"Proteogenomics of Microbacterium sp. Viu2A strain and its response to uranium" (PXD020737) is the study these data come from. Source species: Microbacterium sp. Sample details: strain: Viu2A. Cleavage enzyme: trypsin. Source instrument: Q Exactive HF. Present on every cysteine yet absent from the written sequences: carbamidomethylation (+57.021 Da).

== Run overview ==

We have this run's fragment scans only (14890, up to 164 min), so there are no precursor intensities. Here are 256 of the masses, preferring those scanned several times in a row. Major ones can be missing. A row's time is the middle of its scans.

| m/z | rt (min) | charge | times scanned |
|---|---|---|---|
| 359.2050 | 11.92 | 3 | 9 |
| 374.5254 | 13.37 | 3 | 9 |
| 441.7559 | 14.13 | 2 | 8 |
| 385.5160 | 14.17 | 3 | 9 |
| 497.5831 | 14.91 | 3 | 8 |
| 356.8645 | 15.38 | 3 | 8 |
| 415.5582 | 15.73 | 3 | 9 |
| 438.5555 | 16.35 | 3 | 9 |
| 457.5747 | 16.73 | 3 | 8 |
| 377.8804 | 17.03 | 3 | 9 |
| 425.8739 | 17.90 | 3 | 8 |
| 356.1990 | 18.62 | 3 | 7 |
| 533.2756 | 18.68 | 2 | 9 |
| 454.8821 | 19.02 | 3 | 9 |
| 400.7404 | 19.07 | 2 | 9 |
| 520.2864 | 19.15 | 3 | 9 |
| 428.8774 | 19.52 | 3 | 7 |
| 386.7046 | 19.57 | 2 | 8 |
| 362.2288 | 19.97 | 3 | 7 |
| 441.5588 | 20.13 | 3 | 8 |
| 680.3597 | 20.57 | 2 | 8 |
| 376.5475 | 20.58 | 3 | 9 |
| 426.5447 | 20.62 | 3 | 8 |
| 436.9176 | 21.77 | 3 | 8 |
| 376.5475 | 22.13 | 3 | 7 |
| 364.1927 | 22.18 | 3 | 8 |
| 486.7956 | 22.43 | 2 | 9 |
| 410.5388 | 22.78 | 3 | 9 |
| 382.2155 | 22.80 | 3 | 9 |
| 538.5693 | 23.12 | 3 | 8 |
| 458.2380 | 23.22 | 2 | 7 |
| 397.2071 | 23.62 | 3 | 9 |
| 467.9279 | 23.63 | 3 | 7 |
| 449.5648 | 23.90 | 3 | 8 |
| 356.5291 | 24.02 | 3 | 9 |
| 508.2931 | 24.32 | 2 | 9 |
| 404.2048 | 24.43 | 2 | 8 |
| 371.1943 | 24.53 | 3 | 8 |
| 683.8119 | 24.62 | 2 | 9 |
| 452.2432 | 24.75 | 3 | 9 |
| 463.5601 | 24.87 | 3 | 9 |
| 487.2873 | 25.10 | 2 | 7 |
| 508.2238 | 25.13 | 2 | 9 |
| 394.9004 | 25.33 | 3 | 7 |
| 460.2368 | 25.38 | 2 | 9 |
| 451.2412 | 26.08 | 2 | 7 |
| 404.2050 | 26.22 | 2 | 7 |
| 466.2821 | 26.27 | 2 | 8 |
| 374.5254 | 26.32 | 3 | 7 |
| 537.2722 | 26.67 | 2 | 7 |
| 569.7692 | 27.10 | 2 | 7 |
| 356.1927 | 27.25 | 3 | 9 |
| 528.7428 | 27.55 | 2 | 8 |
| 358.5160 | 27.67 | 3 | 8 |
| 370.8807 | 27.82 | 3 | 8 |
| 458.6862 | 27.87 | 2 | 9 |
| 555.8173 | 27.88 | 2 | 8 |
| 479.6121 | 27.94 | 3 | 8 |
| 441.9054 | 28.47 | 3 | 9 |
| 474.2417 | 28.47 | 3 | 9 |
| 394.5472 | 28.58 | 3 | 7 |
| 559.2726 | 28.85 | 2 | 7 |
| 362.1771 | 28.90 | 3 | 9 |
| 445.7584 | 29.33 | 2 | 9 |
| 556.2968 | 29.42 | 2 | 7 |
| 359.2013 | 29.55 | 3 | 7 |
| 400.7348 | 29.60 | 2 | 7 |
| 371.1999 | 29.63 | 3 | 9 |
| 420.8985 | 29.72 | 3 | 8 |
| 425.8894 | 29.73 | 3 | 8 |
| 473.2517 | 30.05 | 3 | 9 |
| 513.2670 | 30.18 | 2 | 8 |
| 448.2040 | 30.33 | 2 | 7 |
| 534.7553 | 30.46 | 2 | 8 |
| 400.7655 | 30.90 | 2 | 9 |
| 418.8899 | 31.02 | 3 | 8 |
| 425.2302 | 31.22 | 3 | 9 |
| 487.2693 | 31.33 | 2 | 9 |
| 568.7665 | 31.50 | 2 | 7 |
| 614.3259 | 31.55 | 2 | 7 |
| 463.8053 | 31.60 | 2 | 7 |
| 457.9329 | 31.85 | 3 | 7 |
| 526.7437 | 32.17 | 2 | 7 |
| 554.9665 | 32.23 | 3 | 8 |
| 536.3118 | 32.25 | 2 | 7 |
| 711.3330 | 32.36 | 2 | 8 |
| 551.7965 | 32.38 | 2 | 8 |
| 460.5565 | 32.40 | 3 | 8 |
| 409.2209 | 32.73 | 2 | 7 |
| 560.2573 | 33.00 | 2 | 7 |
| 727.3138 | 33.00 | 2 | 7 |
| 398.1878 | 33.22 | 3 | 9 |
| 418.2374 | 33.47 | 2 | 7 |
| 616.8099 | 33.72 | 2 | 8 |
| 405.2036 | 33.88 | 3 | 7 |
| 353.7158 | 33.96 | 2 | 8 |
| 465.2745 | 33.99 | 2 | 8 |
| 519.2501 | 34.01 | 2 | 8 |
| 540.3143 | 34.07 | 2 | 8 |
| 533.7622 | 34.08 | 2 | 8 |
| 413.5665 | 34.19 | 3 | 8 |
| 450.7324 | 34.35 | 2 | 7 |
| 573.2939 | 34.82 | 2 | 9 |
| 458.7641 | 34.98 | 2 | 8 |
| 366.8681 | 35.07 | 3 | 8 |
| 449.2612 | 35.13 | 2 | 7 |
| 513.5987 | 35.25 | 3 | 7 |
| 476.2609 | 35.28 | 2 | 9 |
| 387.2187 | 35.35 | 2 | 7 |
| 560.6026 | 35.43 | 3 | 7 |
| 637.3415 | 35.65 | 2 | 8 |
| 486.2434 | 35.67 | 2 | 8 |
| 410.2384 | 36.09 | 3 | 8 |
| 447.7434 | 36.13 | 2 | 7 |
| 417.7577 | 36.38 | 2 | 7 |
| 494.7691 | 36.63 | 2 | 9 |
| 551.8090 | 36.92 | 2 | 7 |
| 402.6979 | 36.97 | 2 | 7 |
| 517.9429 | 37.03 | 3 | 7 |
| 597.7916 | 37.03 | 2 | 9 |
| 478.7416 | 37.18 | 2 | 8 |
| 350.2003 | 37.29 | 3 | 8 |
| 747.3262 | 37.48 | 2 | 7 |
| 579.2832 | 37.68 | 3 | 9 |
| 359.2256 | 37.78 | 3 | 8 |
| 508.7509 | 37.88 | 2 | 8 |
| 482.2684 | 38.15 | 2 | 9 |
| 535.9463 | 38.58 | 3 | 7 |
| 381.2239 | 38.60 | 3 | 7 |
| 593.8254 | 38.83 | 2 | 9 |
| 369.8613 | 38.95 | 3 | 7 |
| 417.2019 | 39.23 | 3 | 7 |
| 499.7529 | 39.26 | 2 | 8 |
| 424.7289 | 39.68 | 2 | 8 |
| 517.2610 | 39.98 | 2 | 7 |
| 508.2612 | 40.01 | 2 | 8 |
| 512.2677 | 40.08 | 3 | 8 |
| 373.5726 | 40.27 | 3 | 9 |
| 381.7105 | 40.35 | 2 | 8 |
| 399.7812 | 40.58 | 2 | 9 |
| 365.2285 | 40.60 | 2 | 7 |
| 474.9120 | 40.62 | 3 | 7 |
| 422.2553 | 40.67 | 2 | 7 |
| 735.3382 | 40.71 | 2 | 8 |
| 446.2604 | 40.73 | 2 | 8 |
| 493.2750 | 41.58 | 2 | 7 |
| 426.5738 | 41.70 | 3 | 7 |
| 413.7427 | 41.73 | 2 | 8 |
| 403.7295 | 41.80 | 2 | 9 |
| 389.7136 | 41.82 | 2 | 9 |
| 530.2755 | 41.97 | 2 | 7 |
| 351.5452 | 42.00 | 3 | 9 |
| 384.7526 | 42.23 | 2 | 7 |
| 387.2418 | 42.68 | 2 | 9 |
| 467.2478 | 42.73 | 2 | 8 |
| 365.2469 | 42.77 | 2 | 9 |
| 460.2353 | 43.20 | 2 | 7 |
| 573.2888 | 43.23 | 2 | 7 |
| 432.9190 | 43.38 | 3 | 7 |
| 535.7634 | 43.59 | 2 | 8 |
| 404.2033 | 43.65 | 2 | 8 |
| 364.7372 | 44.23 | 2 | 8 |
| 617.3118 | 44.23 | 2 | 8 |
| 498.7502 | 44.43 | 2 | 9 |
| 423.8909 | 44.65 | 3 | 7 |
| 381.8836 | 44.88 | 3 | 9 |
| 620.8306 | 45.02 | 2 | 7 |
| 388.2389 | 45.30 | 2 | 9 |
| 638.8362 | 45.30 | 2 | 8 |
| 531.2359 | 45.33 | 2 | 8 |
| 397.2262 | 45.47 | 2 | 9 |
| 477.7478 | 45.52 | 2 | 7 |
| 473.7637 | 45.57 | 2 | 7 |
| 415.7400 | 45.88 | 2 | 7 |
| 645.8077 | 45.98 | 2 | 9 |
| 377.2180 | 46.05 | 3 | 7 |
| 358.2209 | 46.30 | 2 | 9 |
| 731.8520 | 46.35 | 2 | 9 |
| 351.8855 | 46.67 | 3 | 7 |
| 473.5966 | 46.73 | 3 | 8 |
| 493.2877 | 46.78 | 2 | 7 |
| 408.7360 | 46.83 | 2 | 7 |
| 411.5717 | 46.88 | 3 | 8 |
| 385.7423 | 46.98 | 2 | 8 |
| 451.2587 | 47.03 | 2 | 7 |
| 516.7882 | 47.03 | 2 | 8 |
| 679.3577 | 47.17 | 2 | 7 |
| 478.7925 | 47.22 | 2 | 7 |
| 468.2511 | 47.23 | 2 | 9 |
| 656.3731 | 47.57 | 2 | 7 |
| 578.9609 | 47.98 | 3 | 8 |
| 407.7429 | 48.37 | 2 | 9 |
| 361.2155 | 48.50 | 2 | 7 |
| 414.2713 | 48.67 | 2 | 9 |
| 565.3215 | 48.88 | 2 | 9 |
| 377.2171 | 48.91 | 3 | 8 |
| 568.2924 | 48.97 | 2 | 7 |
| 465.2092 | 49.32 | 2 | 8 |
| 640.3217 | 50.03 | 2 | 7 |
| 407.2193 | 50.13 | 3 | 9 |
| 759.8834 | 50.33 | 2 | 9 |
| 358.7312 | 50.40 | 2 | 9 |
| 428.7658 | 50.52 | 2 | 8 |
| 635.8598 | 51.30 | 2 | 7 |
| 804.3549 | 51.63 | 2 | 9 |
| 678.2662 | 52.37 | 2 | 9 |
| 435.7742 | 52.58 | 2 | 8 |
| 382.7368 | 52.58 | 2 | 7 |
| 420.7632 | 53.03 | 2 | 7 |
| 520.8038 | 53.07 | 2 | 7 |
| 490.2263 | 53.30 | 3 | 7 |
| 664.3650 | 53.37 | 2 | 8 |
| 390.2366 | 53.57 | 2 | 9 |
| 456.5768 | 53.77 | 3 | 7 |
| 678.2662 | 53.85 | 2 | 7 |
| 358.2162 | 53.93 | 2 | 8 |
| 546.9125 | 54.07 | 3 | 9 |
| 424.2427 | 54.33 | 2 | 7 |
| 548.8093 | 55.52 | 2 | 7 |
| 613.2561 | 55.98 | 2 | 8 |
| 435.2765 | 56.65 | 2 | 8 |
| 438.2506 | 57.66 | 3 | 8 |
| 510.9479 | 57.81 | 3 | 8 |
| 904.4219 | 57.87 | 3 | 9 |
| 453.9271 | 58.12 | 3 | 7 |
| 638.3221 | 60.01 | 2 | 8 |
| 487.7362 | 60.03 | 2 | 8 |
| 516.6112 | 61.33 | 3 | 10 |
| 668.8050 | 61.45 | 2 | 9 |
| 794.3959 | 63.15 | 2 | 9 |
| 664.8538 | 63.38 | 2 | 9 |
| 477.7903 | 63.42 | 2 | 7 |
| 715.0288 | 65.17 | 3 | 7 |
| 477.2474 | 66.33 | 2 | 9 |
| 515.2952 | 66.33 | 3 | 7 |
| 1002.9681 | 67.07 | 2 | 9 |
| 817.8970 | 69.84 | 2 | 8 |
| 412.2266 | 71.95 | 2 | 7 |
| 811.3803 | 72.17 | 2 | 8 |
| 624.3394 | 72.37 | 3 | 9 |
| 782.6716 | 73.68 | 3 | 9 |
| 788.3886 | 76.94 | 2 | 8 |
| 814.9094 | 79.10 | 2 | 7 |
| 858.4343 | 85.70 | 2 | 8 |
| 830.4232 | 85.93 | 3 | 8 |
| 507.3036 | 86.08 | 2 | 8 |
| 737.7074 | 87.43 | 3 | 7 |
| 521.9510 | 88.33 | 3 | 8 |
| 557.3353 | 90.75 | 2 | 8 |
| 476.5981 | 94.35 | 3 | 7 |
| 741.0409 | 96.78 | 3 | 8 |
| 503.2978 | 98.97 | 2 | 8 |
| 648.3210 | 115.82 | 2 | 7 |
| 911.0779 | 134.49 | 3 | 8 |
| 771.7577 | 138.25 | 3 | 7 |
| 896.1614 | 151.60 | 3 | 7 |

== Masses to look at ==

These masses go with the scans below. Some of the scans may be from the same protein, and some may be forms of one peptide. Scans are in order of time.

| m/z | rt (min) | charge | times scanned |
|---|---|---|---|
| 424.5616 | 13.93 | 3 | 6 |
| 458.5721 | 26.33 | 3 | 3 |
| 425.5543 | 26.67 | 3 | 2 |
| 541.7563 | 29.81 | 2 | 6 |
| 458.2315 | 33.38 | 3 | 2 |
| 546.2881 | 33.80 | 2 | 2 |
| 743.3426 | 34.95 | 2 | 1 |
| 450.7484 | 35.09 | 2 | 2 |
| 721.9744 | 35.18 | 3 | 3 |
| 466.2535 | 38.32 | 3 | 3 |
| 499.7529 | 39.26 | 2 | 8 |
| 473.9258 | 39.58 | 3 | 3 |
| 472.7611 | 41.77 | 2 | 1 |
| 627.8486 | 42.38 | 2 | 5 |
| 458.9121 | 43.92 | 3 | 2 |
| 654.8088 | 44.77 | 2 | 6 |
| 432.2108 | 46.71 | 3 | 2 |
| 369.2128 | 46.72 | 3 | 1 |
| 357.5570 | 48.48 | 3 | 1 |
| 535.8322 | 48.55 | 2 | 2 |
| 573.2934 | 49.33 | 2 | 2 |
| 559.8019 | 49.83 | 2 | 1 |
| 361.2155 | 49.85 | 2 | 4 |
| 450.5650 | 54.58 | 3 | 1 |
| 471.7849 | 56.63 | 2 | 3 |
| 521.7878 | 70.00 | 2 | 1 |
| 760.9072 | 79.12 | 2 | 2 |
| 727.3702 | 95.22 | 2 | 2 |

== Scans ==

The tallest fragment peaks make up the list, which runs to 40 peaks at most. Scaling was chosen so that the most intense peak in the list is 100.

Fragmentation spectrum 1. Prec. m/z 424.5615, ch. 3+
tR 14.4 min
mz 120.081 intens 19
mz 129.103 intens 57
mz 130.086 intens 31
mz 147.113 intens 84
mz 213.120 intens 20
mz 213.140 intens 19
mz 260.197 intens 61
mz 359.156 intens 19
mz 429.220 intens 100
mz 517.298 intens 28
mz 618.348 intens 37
Fragment annotation: [(147.113, "y1 +K"), (260.197, "y2 +I"), (517.298, "y5 +GAE"), (618.348, "y6 +T"), (429.220, "b4"), (129.103, "y1-H2O"), (130.086, "y1-NH3"), (359.156, "internal-TGAE")]
Assignment: TGRNPQTGAEIK
P(correct): 90%
Lower-ranked matches: -
Protein: HU family DNA-binding protein (NMQ05_17290, A0ACD4B633, Microbacterium maritypicum)

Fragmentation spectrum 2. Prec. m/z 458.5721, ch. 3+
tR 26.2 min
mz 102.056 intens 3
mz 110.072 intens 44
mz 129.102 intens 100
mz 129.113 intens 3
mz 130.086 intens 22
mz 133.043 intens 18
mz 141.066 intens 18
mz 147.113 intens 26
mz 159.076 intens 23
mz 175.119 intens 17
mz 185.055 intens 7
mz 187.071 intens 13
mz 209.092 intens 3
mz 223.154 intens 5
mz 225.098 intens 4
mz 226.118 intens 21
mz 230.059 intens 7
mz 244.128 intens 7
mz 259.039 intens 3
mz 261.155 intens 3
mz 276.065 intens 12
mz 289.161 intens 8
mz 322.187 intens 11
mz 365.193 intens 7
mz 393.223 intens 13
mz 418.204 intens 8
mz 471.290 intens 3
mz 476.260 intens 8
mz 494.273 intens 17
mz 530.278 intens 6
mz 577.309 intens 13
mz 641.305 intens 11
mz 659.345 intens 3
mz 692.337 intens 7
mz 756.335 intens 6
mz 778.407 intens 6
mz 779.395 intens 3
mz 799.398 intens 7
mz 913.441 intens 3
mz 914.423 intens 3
Fragment annotation: [(147.113, "y1 +K"), (261.155, "y2 +N"), (530.278, "y9^2"), (187.071, "b2 +GE"), (129.102, "y1-H2O"), (130.086, "y1-NH3"), (244.128, "y2-NH3"), (159.076, "a2"), (102.056, "immonium E"), (129.113, "immonium R")]
Assignment: GEKDELRDAVNK
P(correct): 90%
Lower-ranked matches: -
Protein: Basic amino acid ABC transporter substrate-binding protein (PWF71_03775, A0AAJ6ARF5, Microbacterium maritypicum)
Looks chimeric with: CDM[+15.9949]TAFR (2+), giving y1 175.119, b2 276.065, y2 322.187, y3 393.223, y4 494.273, y5 641.305, y6 756.335

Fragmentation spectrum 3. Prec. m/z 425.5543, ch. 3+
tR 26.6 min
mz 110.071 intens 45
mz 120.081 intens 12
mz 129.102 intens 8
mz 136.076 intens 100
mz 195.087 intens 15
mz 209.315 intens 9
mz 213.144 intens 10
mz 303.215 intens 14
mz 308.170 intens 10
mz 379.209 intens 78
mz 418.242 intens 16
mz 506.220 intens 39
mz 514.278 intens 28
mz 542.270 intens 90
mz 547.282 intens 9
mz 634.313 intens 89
Fragment annotation: [(303.215, "y2 +RK"), (418.242, "y3 +D"), (547.282, "y4 +E"), (634.313, "y5 +S"), (195.087, "b2 +HG"), (308.170, "b3 +L"), (379.209, "b4 +A"), (542.270, "b5 +Y"), (129.102, "y1-H2O"), (514.278, "a5"), (110.071, "immonium H"), (136.076, "immonium Y")]
Assignment: HGLAYVSEDRK
P(correct): 99%
Lower-ranked matches: -
Protein: Xylose ABC transporter ATP-binding protein (MLI01_25320, A0A4Y4BC41, Microbacterium maritypicum)

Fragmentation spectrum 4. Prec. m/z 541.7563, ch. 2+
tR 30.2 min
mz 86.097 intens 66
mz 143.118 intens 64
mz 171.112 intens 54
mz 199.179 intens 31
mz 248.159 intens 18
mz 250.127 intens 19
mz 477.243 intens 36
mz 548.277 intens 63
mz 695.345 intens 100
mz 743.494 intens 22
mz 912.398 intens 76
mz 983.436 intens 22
Fragment annotation: [(477.243, "y5"), (548.277, "y6 +A"), (695.345, "y7 +F"), (912.398, "y9 +GC"), (983.436, "y10 +A"), (171.112, "b2 +VA"), (143.118, "a2")]
Assignment: VAGCFASGTGR
P(correct): 99%
Lower-ranked matches: -
Protein: Glycine dehydrogenase (decarboxylating) (gcvP, A0AAJ5SK22, Microbacterium maritypicum)

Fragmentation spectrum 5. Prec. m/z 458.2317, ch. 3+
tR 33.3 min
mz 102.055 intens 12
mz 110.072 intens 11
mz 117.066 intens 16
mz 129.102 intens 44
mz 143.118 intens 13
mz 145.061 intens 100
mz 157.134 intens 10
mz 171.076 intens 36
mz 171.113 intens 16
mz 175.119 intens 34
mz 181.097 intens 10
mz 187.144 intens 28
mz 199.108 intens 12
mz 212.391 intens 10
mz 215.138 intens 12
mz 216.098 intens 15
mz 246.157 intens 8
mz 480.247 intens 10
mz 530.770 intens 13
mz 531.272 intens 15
Fragment annotation: [(175.119, "y1 +R"), (480.247, "y8^2"), (530.770, "y9^2 +T"), (145.061, "b2 +SG"), (216.098, "b3 +A"), (117.066, "a2"), (143.118, "internal-LG-CO"), (171.113, "internal-LG"), (181.097, "internal-PT-H2O"), (187.144, "internal-TL-CO"), (199.108, "internal-PT"), (215.138, "internal-TL"), (102.055, "immonium E"), (531.272, "y9^2 13C")]
Assignment: SGAPTLGEAERER
P(correct): 90%
Lower-ranked matches: -
Protein: Aldehyde dehydrogenase family protein (NMQ05_02655, A0ACD4B7Z0, Microbacterium maritypicum)

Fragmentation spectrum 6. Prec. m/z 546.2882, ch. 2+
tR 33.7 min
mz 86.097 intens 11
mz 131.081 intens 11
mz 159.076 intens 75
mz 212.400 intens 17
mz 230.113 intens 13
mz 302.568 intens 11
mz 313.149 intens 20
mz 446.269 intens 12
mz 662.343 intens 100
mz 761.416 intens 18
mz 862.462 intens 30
Fragment annotation: [(446.269, "y4"), (662.343, "y6 +SE"), (761.416, "y7 +V"), (862.462, "y8 +T"), (159.076, "b2 +TG"), (230.113, "b3 +A"), (313.149, "b4-H2O"), (131.081, "a2"), (86.097, "immonium L/I")]
Assignment: TGATVSEGLTR
P(correct): 99%
Lower-ranked matches: -
Protein: Aldehyde dehydrogenase family protein (NMQ05_02655, A0ACD4B7Z0, Microbacterium maritypicum)

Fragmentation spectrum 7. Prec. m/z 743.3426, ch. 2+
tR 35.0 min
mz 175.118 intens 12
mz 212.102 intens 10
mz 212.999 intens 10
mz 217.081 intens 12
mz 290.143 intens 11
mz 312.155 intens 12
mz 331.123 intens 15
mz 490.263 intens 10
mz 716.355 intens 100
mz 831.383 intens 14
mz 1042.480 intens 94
Fragment annotation: [(175.118, "y1 +R"), (290.143, "y2 +D"), (490.263, "y4 +VT"), (716.355, "y6 +PE"), (831.383, "y7 +D"), (1042.480, "y9 +PN"), (312.155, "b3-H2O"), (212.102, "internal-NP"), (217.081, "internal-SE"), (331.123, "internal-SEN")]
Assignment: ISENPNDPEVTDR
P(correct): 99%
Lower-ranked matches: -
Protein: NYN domain-containing protein (NMQ05_12835, A0ACD4B345, Microbacterium maritypicum)

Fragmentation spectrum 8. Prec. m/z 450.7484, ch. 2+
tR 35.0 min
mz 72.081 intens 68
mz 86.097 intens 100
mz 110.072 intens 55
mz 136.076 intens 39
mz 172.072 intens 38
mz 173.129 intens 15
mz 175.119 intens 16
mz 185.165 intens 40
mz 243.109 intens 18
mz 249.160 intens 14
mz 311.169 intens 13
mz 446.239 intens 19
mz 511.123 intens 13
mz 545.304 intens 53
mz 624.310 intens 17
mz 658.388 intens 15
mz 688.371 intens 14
Fragment annotation: [(175.119, "y1 +R"), (446.239, "y4 +EAA"), (545.304, "y5 +V"), (658.388, "y6 +L"), (172.072, "b2 +GN"), (243.109, "b3 +A"), (72.081, "immonium V"), (86.097, "immonium L/I")]
Assignment: GNALVEAAR
P(correct): 99%
Lower-ranked matches: -
Protein: alanine transaminase (F6W70_06010, A0AAD3ZZD8, Microbacterium maritypicum)

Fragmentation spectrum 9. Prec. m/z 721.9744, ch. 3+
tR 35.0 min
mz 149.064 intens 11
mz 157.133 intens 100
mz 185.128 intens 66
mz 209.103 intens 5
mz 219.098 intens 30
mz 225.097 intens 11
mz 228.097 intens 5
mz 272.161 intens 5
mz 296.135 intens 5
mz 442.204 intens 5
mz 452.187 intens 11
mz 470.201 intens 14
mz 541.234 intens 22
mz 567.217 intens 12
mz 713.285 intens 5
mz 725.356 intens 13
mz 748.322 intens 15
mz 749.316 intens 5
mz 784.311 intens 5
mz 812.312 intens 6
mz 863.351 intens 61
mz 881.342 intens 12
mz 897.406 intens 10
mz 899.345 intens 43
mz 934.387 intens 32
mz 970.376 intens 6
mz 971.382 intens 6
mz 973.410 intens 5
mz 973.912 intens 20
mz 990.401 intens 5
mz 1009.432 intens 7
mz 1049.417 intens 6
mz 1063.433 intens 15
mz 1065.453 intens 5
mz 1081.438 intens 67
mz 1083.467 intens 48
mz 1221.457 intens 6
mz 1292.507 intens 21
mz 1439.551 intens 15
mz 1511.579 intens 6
Fragment annotation: [(219.098, "y2 +AE"), (1081.438, "y9"), (1439.551, "y13"), (990.401, "y19^2"), (185.128, "b2 +LA"), (272.161, "b3 +S"), (725.356, "b8"), (897.406, "b10 +GD"), (1083.467, "b12 +AD"), (973.410, "b19^2"), (1063.433, "y9-H2O"), (1065.453, "b12-H2O"), (157.133, "a2"), (209.103, "internal-HA"), (225.097, "internal-SH"), (296.135, "internal-ASH"), (748.322, "internal-PYRTDD")]
Assignment: LASSASHAGDADPYRTDDDAE
P(correct): 90%
Lower-ranked matches: -
Protein: 30S ribosome-binding factor RbfA (rbfA, A0ACD4B1Y6, Microbacterium maritypicum)

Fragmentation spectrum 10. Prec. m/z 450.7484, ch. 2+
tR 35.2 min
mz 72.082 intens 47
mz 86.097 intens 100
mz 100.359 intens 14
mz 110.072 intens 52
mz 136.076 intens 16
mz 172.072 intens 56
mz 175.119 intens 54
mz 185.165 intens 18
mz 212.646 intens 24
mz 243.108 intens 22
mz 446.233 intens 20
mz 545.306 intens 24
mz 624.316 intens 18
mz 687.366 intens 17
The same precursor as scan 8 and at about the same time. The peaks in common include that scan's b2, b3, y1, y4 and y5.
Fragment annotation: [(175.119, "y1 +R"), (446.233, "y4 +EAA"), (545.306, "y5 +V"), (172.072, "b2 +GN"), (243.108, "b3 +A"), (72.082, "immonium V"), (86.097, "immonium L/I")]
Assignment: GNALVEAAR
P(correct): 99%
Lower-ranked matches: -
Protein: alanine transaminase (F6W70_06010, A0AAD3ZZD8, Microbacterium maritypicum)

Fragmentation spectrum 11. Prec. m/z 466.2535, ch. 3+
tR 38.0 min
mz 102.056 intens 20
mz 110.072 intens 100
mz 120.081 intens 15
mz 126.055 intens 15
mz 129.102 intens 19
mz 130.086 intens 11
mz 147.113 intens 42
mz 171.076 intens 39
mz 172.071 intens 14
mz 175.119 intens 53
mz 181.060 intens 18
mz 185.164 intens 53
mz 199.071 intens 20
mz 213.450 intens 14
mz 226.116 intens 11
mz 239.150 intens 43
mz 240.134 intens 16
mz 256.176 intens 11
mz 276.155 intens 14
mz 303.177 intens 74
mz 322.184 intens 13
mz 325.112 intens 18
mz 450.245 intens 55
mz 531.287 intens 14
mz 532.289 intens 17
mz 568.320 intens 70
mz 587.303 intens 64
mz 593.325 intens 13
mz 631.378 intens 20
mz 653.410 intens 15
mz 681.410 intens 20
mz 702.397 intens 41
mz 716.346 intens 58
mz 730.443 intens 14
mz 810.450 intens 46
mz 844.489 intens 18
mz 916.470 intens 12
Fragment annotation: [(175.119, "y1 +R"), (322.184, "y2 +F"), (450.245, "y3 +Q"), (587.303, "y4 +H"), (716.346, "y5 +E"), (916.470, "y7 +SI"), (256.176, "b2 +VR"), (568.320, "b5 +PQS"), (681.410, "b6 +I"), (810.450, "b7 +E"), (239.150, "b2-NH3"), (120.081, "b2-NH3^2"), (276.155, "b5-NH3^2"), (653.410, "a6"), (226.116, "internal-PQ"), (102.056, "immonium E"), (110.072, "immonium H")]
Assignment: VRPQSIEHQFR
P(correct): 99%
Lower-ranked matches: -
Protein: ParA family protein (NMQ05_07075, A0ACD4BA50, Microbacterium maritypicum)

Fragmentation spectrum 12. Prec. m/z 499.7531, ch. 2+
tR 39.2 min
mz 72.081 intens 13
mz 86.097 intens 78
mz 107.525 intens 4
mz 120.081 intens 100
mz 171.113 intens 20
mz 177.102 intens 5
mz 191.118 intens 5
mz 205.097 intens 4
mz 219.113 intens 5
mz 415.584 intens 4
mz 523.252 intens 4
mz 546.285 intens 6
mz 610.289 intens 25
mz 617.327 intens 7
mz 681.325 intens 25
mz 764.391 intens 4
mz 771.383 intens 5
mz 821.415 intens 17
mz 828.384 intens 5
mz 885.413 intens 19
Fragment annotation: [(523.252, "y5"), (610.289, "y6 +S"), (681.325, "y7 +A"), (828.384, "y8 +F"), (885.413, "y9 +G"), (171.113, "b2 +IG"), (546.285, "y6-CH4SO"), (617.327, "y7-CH4SO"), (764.391, "y8-CH4SO"), (821.415, "y9-CH4SO"), (177.102, "internal-GF-CO"), (191.118, "internal-FA-CO"), (205.097, "internal-GF"), (219.113, "internal-FA"), (86.097, "immonium L/I"), (120.081, "immonium F")]
Assignment: IGFASSAM[+15.9949]AK
P(correct): 99%
Lower-ranked matches: -
Protein: ABC transporter ATP-binding protein (NMQ05_08180, A0ACD4BAW6, Microbacterium maritypicum)

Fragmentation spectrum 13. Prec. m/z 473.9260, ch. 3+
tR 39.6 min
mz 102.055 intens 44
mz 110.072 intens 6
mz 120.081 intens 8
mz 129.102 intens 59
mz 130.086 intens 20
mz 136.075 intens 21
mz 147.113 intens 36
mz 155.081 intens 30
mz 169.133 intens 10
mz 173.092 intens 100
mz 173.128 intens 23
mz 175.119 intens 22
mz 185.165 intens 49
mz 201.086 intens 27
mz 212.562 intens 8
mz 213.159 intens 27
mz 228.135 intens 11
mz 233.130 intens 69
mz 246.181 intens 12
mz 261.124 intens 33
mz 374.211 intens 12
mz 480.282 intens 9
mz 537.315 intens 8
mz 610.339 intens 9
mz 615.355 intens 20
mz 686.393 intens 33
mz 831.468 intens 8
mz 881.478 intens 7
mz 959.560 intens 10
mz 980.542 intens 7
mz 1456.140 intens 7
Fragment annotation: [(147.113, "y1 +K"), (246.181, "y2 +V"), (480.282, "y4 +AY"), (831.468, "y7 +THL"), (959.560, "y8 +K"), (610.339, "y10^2 +PY"), (201.086, "b2 +AE"), (129.102, "y1-H2O"), (130.086, "y1-NH3"), (173.092, "a2"), (102.055, "immonium E"), (110.072, "immonium H"), (136.075, "immonium Y")]
Assignment: AEPYKTHLAYVK
P(correct): 99%
Lower-ranked matches: -
Protein: RNA polymerase-binding protein RbpA (NMQ05_07485, A0ACD4BAJ0, Microbacterium maritypicum)

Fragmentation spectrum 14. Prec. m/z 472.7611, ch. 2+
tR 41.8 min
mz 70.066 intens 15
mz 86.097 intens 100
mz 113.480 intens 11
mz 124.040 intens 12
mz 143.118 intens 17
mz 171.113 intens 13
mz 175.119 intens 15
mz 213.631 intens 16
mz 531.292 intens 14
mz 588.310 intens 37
Fragment annotation: [(175.119, "y1 +R"), (531.292, "y4 +DQL"), (588.310, "y5 +G"), (171.113, "b2 +LG"), (143.118, "a2"), (86.097, "immonium L/I")]
Assignment: LGSVGDQLR
P(correct): 99%
Lower-ranked matches: -
Protein: YhgE/Pip domain-containing protein (PWF71_14565, A0AAJ5VA67, Microbacterium maritypicum)

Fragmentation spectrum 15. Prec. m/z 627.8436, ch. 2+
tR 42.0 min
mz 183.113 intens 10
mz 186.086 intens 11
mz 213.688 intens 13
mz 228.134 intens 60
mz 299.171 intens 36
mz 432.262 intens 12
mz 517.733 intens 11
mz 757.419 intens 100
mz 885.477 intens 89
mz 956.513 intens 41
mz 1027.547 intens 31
Fragment annotation: [(757.419, "y7"), (885.477, "y9 +GA"), (956.513, "y10 +A"), (1027.547, "y11 +A"), (228.134, "b2 +LN"), (299.171, "b3 +A"), (186.086, "internal-NA")]
Assignment: LNAAGAPVEGTVR
P(correct): 90%
Lower-ranked matches: -
Protein: DtxR family transcriptional regulator (F6W70_04060, A0A4Y4B1N6, Microbacterium maritypicum)

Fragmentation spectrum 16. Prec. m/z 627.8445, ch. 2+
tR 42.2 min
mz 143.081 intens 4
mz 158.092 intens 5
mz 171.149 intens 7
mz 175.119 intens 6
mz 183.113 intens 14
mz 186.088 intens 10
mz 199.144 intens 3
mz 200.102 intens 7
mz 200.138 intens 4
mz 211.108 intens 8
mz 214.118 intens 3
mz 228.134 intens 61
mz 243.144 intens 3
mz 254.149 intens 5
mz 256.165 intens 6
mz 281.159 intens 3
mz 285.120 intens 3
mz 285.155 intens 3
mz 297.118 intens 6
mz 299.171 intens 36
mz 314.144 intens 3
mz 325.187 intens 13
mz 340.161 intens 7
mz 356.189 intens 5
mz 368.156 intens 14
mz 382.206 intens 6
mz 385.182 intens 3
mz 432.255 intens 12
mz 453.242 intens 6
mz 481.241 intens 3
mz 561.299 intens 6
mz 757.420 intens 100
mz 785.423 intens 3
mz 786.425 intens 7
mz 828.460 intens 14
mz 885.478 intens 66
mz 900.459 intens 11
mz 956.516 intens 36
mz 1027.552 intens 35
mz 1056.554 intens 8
The same precursor as scan 15 and at about the same time. Shared peaks include scan 15's b2, b3, y7, y9, y10 and y11.
Fragment annotation: [(175.119, "y1 +R"), (432.255, "y4 +GTV"), (561.299, "y5 +E"), (757.420, "y7 +PV"), (828.460, "y8 +A"), (885.478, "y9 +G"), (956.516, "y10 +A"), (1027.552, "y11 +A"), (228.134, "b2 +LN"), (299.171, "b3 +A"), (158.092, "y1-NH3"), (211.108, "b2-NH3"), (281.159, "b3-H2O"), (481.241, "b6-NH3"), (200.138, "a2"), (143.081, "internal-AA"), (186.088, "internal-NA"), (200.102, "internal-AAG"), (314.144, "internal-NAAG"), (325.187, "internal-GAPV")]
Assignment: LNAAGAPVEGTVR
P(correct): 99%
Lower-ranked matches: -
Protein: DtxR family transcriptional regulator (F6W70_04060, A0A4Y4B1N6, Microbacterium maritypicum)
Looks chimeric with: VVGVGGGGVNAVNR (2+), giving b2 199.144, b3 256.165, y8 786.425, y10 900.459, y12 1056.554

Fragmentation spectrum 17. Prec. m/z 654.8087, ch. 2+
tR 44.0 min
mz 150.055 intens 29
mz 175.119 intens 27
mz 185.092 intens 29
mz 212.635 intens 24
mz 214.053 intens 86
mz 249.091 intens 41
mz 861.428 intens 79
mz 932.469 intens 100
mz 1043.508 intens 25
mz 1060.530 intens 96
Fragment annotation: [(175.119, "y1 +R"), (861.428, "y7"), (932.469, "y8 +A"), (1060.530, "y9 +Q"), (249.091, "b2 +TM[+15.9949]"), (1043.508, "y9-NH3"), (185.092, "b2-CH4SO")]
Assignment: TM[+15.9949]QADEESIIR
P(correct): 90%
Lower-ranked matches: -
Protein: Response regulator transcription factor (NMQ05_13535, A0ACD4B3V8, Microbacterium maritypicum)

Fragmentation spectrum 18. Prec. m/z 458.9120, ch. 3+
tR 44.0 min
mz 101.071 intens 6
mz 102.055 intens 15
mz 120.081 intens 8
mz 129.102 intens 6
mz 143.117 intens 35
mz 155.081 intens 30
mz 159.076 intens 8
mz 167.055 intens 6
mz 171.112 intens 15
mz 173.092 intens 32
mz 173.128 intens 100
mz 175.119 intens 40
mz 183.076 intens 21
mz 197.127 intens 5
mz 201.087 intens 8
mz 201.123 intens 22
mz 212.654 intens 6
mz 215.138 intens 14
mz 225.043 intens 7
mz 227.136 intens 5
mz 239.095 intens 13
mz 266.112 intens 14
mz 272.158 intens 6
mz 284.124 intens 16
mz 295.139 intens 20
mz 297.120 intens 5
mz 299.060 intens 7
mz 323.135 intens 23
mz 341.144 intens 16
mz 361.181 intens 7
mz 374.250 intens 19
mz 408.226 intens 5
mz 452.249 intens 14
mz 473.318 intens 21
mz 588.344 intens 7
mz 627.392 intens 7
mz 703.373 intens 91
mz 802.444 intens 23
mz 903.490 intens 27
Fragment annotation: [(175.119, "y1 +R"), (374.250, "y3 +AK"), (473.318, "y4 +V"), (588.344, "y5 +D"), (703.373, "y6 +D"), (802.444, "y7 +V"), (903.490, "y8 +T"), (452.249, "y8^2"), (201.087, "b2 +EA"), (183.076, "b2-H2O"), (284.124, "b3-H2O"), (341.144, "b4-H2O"), (102.055, "a1"), (173.092, "a2"), (143.117, "internal-GI-CO"), (159.076, "internal-TG"), (171.112, "internal-GI"), (173.128, "internal-TV-CO"), (197.127, "internal-IT-H2O"), (201.123, "internal-TV"), (215.138, "internal-IT"), (272.158, "internal-TGI")]
Assignment: EATGITVDDVAKR
P(correct): 99%
Lower-ranked matches: -
Protein: Glycine dehydrogenase (decarboxylating) (gcvP, A0AAJ5SK22, Microbacterium maritypicum)

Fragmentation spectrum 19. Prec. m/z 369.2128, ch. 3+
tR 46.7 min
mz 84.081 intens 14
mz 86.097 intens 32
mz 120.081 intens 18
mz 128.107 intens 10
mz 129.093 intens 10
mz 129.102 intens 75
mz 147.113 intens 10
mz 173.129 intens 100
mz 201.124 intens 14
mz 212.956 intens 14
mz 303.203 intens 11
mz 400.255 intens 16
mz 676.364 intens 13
Fragment annotation: [(147.113, "y1 +K"), (303.203, "y3 +GV"), (400.255, "y4 +P"), (676.364, "y6 +EF"), (201.124, "b2 +SI"), (129.102, "y1-H2O"), (173.129, "a2"), (84.081, "immonium K-NH3"), (86.097, "immonium L/I"), (120.081, "immonium F")]
Assignment: SITKEFPGVK
P(correct): 99%
Lower-ranked matches: -
Protein: Xylose ABC transporter ATP-binding protein (MLI01_25320, A0A4Y4BC41, Microbacterium maritypicum)

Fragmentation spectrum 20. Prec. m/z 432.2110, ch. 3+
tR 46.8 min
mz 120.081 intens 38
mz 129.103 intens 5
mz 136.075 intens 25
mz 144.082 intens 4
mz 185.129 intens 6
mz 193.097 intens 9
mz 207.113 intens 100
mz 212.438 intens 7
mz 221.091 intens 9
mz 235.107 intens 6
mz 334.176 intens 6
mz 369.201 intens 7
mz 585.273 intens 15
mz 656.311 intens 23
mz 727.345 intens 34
Fragment annotation: [(369.201, "y3 +HGR"), (585.273, "y5 +SE"), (656.311, "y6 +A"), (727.345, "y7 +A"), (235.107, "b2 +SF"), (207.113, "a2"), (185.129, "internal-IA"), (193.097, "internal-GY-CO"), (221.091, "internal-GY"), (334.176, "internal-GYI"), (120.081, "immonium F"), (136.075, "immonium Y")]
Assignment: SFGYIAASEHGR
P(correct): 90%
Lower-ranked matches: -
Protein: Glycine dehydrogenase (decarboxylating) (gcvP, A0AAJ5SK22, Microbacterium maritypicum)

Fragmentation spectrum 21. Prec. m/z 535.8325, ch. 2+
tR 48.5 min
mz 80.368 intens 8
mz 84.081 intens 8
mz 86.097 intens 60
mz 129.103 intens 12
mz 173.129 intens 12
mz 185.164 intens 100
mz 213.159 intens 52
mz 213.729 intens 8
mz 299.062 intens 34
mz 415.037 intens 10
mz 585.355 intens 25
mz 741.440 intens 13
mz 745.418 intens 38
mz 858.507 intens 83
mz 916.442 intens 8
Fragment annotation: [(745.418, "y6"), (858.507, "y7 +L"), (213.159, "b2 +VI"), (129.103, "y1-H2O"), (185.164, "a2"), (84.081, "immonium K-NH3"), (86.097, "immonium L/I")]
Assignment: VILAERLEK
P(correct): 90%
Lower-ranked matches: -
Protein: 30S ribosome-binding factor RbfA (rbfA, A0ACD4B1Y6, Microbacterium maritypicum)

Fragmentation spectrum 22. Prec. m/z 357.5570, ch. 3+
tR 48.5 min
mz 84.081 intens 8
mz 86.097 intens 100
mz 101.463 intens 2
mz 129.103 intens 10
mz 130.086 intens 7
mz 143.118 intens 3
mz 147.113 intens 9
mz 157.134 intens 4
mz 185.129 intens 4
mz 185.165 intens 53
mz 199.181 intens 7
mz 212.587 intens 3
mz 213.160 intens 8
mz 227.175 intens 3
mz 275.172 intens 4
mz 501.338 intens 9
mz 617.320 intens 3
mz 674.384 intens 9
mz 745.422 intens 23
Fragment annotation: [(147.113, "y1 +K"), (674.384, "y5"), (745.422, "y6 +A"), (213.160, "b2 +VI"), (129.103, "y1-H2O"), (130.086, "y1-NH3"), (185.165, "a2"), (157.134, "internal-LA-CO"), (185.129, "internal-LA"), (199.181, "internal-IL-CO"), (227.175, "internal-IL"), (84.081, "immonium K-NH3"), (86.097, "immonium L/I")]
Assignment: VILAERLEK
P(correct): 99%
Lower-ranked matches: -
Protein: 30S ribosome-binding factor RbfA (rbfA, A0ACD4B1Y6, Microbacterium maritypicum)

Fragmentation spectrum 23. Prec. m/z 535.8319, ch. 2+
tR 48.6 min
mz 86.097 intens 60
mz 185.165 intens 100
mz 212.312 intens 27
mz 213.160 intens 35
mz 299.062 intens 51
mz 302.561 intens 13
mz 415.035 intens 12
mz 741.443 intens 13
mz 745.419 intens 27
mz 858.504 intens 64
Same precursor as scan 21 and at about the same time. The peaks in common include scan 21's b2, y6 and y7.
Fragment annotation: [(745.419, "y6"), (858.504, "y7 +L"), (213.160, "b2 +VI"), (185.165, "a2"), (86.097, "immonium L/I")]
Assignment: VILAERLEK
P(correct): 90%
Lower-ranked matches: -
Protein: 30S ribosome-binding factor RbfA (rbfA, A0ACD4B1Y6, Microbacterium maritypicum)

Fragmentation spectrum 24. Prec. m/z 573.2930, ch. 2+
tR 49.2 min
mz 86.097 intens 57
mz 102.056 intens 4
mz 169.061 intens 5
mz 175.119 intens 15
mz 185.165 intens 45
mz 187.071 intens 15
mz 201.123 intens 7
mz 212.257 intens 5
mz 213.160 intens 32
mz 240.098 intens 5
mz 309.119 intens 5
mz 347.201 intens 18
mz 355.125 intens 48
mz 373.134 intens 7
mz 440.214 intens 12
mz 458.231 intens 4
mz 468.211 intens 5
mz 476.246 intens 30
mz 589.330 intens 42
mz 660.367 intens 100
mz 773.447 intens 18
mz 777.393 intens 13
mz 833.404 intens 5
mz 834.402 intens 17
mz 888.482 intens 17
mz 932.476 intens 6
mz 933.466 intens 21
Fragment annotation: [(175.119, "y1 +R"), (347.201, "y3 +TA"), (476.246, "y4 +E"), (589.330, "y5 +I"), (660.367, "y6 +A"), (773.447, "y7 +I"), (888.482, "y8 +D"), (187.071, "b2 +EG"), (373.134, "b4 +AD"), (458.231, "y4-H2O"), (169.061, "b2-H2O"), (240.098, "b3-H2O"), (355.125, "b4-H2O"), (468.211, "b5-H2O"), (102.056, "a1"), (86.097, "immonium L/I")]
Assignment: EGADIAIETAR
P(correct): 99%
Lower-ranked matches: -
Protein: Kojibiose phosphorylase (MLI01_04840, A0A4Y4B456, Microbacterium maritypicum)

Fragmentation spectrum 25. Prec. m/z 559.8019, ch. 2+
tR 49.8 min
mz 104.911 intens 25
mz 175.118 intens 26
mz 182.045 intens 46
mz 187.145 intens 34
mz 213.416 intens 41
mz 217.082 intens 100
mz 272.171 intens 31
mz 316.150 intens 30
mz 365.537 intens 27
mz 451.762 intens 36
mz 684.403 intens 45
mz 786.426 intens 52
Fragment annotation: [(175.118, "y1 +R"), (272.171, "y2 +P"), (451.762, "y7^2"), (217.082, "b2 +TD"), (316.150, "b3 +V"), (786.426, "y6-NH3")]
Assignment: TDVFEVRPR
P(correct): 99%
Lower-ranked matches: -
Protein: ABC transporter ATP-binding protein (NMQ05_08180, A0ACD4BAW6, Microbacterium maritypicum)

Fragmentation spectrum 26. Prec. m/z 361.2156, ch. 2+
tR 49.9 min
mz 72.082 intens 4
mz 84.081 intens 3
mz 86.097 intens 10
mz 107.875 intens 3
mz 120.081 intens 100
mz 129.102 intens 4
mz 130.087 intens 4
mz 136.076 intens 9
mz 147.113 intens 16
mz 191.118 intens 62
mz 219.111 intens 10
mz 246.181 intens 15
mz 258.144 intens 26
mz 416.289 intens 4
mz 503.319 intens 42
Fragment annotation: [(147.113, "y1 +K"), (246.181, "y2 +V"), (416.289, "y4 +GL"), (503.319, "y5 +S"), (219.111, "b2 +AF"), (129.102, "y1-H2O"), (130.087, "y1-NH3"), (191.118, "a2"), (258.144, "internal-SGL"), (72.082, "immonium V"), (84.081, "immonium K-NH3"), (86.097, "immonium L/I"), (120.081, "immonium F")]
Assignment: AFSGLVK
P(correct): 99%
Lower-ranked matches: -
Protein: Glycine--tRNA ligase (NMQ05_16380, A0ACD4B4R8, Microbacterium maritypicum)

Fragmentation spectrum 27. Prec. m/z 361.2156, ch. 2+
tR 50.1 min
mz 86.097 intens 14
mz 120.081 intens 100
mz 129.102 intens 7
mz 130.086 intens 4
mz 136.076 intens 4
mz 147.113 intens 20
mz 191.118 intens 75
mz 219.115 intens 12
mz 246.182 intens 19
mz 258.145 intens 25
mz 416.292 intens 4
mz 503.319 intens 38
The same precursor as scan 26 and at about the same time. The peaks in common include that scan's b2, y1, y2, y4 and y5.
Fragment annotation: [(147.113, "y1 +K"), (246.182, "y2 +V"), (416.292, "y4 +GL"), (503.319, "y5 +S"), (219.115, "b2 +AF"), (129.102, "y1-H2O"), (130.086, "y1-NH3"), (191.118, "a2"), (258.145, "internal-SGL"), (86.097, "immonium L/I"), (120.081, "immonium F")]
Assignment: AFSGLVK
P(correct): 99%
Lower-ranked matches: -
Protein: Glycine--tRNA ligase (NMQ05_16380, A0ACD4B4R8, Microbacterium maritypicum)

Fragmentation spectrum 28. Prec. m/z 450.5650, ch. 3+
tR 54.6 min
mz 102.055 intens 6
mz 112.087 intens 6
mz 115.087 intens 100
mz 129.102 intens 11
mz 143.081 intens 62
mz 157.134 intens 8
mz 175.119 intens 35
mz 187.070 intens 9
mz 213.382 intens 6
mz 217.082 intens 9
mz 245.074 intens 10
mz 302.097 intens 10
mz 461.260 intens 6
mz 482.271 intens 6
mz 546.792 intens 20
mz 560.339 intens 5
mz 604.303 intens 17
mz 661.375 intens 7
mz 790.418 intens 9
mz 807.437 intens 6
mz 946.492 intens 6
Fragment annotation: [(175.119, "y1 +R"), (807.437, "y6"), (482.271, "y8^2 +GV"), (546.792, "y9^2 +E"), (604.303, "y10^2 +D"), (143.081, "b2 +AA"), (461.260, "y3-NH3"), (661.375, "y5-NH3"), (790.418, "y6-NH3"), (115.087, "a2"), (187.070, "internal-AD"), (217.082, "internal-DE-CO"), (245.074, "internal-DE"), (302.097, "internal-DEG"), (102.055, "immonium E"), (112.087, "immonium R-NH3")]
Assignment: AADEGVETVFRR
P(correct): 90%
Lower-ranked matches: -
Protein: Kojibiose phosphorylase (MLI01_04840, A0A4Y4B456, Microbacterium maritypicum)

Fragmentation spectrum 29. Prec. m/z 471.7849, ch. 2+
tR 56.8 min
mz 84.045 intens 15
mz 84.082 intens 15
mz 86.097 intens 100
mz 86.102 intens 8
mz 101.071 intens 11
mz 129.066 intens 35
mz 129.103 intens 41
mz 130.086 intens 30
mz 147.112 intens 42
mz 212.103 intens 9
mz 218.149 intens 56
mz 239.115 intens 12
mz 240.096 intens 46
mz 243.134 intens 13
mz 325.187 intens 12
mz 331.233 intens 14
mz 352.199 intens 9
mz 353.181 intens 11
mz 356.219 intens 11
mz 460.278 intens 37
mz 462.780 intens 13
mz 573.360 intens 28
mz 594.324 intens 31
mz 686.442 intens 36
Fragment annotation: [(147.112, "y1 +K"), (218.149, "y2 +A"), (331.233, "y3 +I"), (460.278, "y4 +E"), (573.360, "y5 +I"), (686.442, "y6 +L"), (129.103, "y1-H2O"), (130.086, "y1-NH3"), (239.115, "b2-H2O"), (240.096, "b2-NH3"), (352.199, "b3-H2O"), (353.181, "b3-NH3"), (594.324, "b5-H2O"), (101.071, "a1"), (462.780, "prec-H2O^2"), (243.134, "internal-IE"), (356.219, "internal-LIE"), (84.045, "immonium E-H2O"), (84.082, "immonium K-NH3"), (86.097, "immonium L/I")]
Assignment: QQLIEIAK
P(correct): 99%
Lower-ranked matches: -
Protein: Xylose ABC transporter ATP-binding protein (MLI01_25320, A0A4Y4BC41, Microbacterium maritypicum)

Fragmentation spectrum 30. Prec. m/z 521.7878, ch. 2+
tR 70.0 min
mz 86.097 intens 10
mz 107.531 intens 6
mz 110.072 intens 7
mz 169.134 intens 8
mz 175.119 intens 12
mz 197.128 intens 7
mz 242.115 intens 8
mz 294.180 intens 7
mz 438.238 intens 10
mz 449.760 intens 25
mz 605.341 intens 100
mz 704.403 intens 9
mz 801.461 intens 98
Fragment annotation: [(175.119, "y1 +R"), (605.341, "y5"), (704.403, "y6 +V"), (801.461, "y7 +P"), (449.760, "y8^2 +P"), (242.115, "b3 +SGP"), (438.238, "b5 +PV"), (169.134, "internal-PV-CO"), (197.128, "internal-PV"), (294.180, "internal-PPV")]
Assignment: SGPPVPFSVR
P(correct): 99%
Lower-ranked matches: -
Protein: Kojibiose phosphorylase (MLI01_04840, A0A4Y4B456, Microbacterium maritypicum)

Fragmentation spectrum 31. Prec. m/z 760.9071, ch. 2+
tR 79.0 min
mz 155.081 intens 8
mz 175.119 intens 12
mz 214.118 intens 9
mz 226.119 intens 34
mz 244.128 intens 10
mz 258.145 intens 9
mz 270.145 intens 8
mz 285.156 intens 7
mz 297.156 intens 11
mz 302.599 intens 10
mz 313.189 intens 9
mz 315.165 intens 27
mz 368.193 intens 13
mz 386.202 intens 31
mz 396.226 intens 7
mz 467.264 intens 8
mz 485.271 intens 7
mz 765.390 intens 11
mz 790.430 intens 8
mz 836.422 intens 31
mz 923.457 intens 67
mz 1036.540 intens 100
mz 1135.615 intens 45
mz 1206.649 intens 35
Fragment annotation: [(175.119, "y1 +R"), (765.390, "y6"), (836.422, "y7 +A"), (923.457, "y8 +S"), (1036.540, "y9 +L"), (1135.615, "y10 +V"), (1206.649, "y11 +A"), (244.128, "b3 +ATA"), (315.165, "b4 +A"), (386.202, "b5 +A"), (485.271, "b6 +V"), (155.081, "b2-H2O"), (226.119, "b3-H2O"), (297.156, "b4-H2O"), (368.193, "b5-H2O"), (467.264, "b6-H2O"), (214.118, "internal-AAA"), (313.189, "internal-AAAV")]
Assignment: ATAAAVLSANYIAER
P(correct): 99%
Lower-ranked matches: -
Protein: Glycine dehydrogenase (decarboxylating) (gcvP, A0AAJ5SK22, Microbacterium maritypicum)

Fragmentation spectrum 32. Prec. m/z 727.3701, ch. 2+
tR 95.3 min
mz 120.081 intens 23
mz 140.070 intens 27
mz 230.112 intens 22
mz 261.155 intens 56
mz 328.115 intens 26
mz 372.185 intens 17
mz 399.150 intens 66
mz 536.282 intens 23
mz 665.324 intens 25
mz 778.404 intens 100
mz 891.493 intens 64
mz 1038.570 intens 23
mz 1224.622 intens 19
Fragment annotation: [(261.155, "y3 +GGK"), (536.282, "y5 +FQ"), (665.324, "y6 +E"), (778.404, "y7 +L"), (891.493, "y8 +I"), (1038.570, "y9 +F"), (1224.622, "y11 +DA"), (230.112, "b2 +QT"), (372.185, "y4-NH3"), (328.115, "b3-NH3"), (399.150, "b4-NH3"), (120.081, "immonium F")]
Assignment: QTDAFILEFQGGK
P(correct): 99%
Lower-ranked matches: -
Protein: F0F1 ATP synthase subunit alpha (atpA, A0ACD4B1R8, Microbacterium maritypicum)

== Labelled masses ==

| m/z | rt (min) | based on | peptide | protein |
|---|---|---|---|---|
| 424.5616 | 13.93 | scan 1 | TGRNPQTGAEIK | HU family DNA-binding protein (A0ACD4B633) |
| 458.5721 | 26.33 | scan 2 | GEKDELRDAVNK | Basic amino acid ABC transporter substrate-binding protein (A0AAJ6ARF5) |
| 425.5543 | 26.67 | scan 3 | HGLAYVSEDRK | Xylose ABC transporter ATP-binding protein (A0A4Y4BC41) |
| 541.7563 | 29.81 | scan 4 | VAGCFASGTGR | gcvP |
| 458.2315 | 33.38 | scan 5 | SGAPTLGEAERER | Aldehyde dehydrogenase family protein (A0ACD4B7Z0) |
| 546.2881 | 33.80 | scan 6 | TGATVSEGLTR | Aldehyde dehydrogenase family protein (A0ACD4B7Z0) |
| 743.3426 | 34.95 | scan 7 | ISENPNDPEVTDR | NYN domain-containing protein (A0ACD4B345) |
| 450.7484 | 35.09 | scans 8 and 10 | GNALVEAAR | alanine transaminase (A0AAD3ZZD8) |
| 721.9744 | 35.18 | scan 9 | LASSASHAGDADPYRTDDDAE | rbfA |
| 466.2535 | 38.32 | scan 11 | VRPQSIEHQFR | ParA family protein (A0ACD4BA50) |
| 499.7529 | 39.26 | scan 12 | IGFASSAM[+15.9949]AK | ABC transporter ATP-binding protein (A0ACD4BAW6) |
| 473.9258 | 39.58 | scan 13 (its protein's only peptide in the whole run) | AEPYKTHLAYVK | RNA polymerase-binding protein RbpA (A0ACD4BAJ0) (rests on one peptide) |
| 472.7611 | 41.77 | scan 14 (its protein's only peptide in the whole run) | LGSVGDQLR | YhgE/Pip domain-containing protein (A0AAJ5VA67) (rests on one peptide) |
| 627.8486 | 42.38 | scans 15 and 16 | LNAAGAPVEGTVR | DtxR family transcriptional regulator (A0A4Y4B1N6) |
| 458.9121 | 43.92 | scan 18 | EATGITVDDVAKR | gcvP |
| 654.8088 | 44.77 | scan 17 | TM[+15.9949]QADEESIIR | Response regulator transcription factor (A0ACD4B3V8) |
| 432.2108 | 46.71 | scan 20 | SFGYIAASEHGR | gcvP |
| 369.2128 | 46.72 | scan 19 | SITKEFPGVK | Xylose ABC transporter ATP-binding protein (A0A4Y4BC41) |
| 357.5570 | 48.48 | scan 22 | VILAERLEK | rbfA |
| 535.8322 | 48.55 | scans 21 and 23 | VILAERLEK | rbfA |
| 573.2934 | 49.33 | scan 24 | EGADIAIETAR | Kojibiose phosphorylase (A0A4Y4B456) |
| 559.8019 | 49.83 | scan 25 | TDVFEVRPR | ABC transporter ATP-binding protein (A0ACD4BAW6) |
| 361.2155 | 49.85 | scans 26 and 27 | AFSGLVK | Glycine--tRNA ligase (A0ACD4B4R8) |
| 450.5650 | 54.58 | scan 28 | AADEGVETVFRR | Kojibiose phosphorylase (A0A4Y4B456) |
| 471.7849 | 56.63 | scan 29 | QQLIEIAK | Xylose ABC transporter ATP-binding protein (A0A4Y4BC41) |
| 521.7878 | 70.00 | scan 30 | SGPPVPFSVR | Kojibiose phosphorylase (A0A4Y4B456) |
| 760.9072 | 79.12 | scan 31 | ATAAAVLSANYIAER | gcvP |
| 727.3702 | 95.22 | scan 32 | QTDAFILEFQGGK | atpA |

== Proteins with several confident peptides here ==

- Scans 3, 19 and 29: 3 peptides of Xylose ABC transporter ATP-binding protein (MLI01_25320, A0A4Y4BC41, Microbacterium maritypicum). These scans cover residues 19-28, 158-165 and 350-360 of its 522 residues.
- Scans 4, 18, 20 and 31: 4 peptides of Glycine dehydrogenase (decarboxylating) (gcvP, A0AAJ5SK22, Microbacterium maritypicum). These scans cover residues 461-483, 806-820 and 849-861 of its 985 residues.
- Scans 5 and 6: 2 peptides of Aldehyde dehydrogenase family protein (NMQ05_02655, A0ACD4B7Z0, Microbacterium maritypicum). These scans cover residues 20-32 and 568-578 of its 598 residues.
- Scans 9, 21, 22 and 23: 2 peptides of 30S ribosome-binding factor RbfA (rbfA, A0ACD4B1Y6, Microbacterium maritypicum). These scans cover residues 15-23 and 121-141 of its 141 residues.
- Scans 12 and 25: 2 peptides of ABC transporter ATP-binding protein (NMQ05_08180, A0ACD4BAW6, Microbacterium maritypicum). These scans cover residues 71-89 of its 261 residues.
- Scans 24, 28 and 30: 3 peptides of Kojibiose phosphorylase (MLI01_04840, A0A4Y4B456, Microbacterium maritypicum). These scans cover residues 299-310, 464-474 and 764-773 of its 834 residues.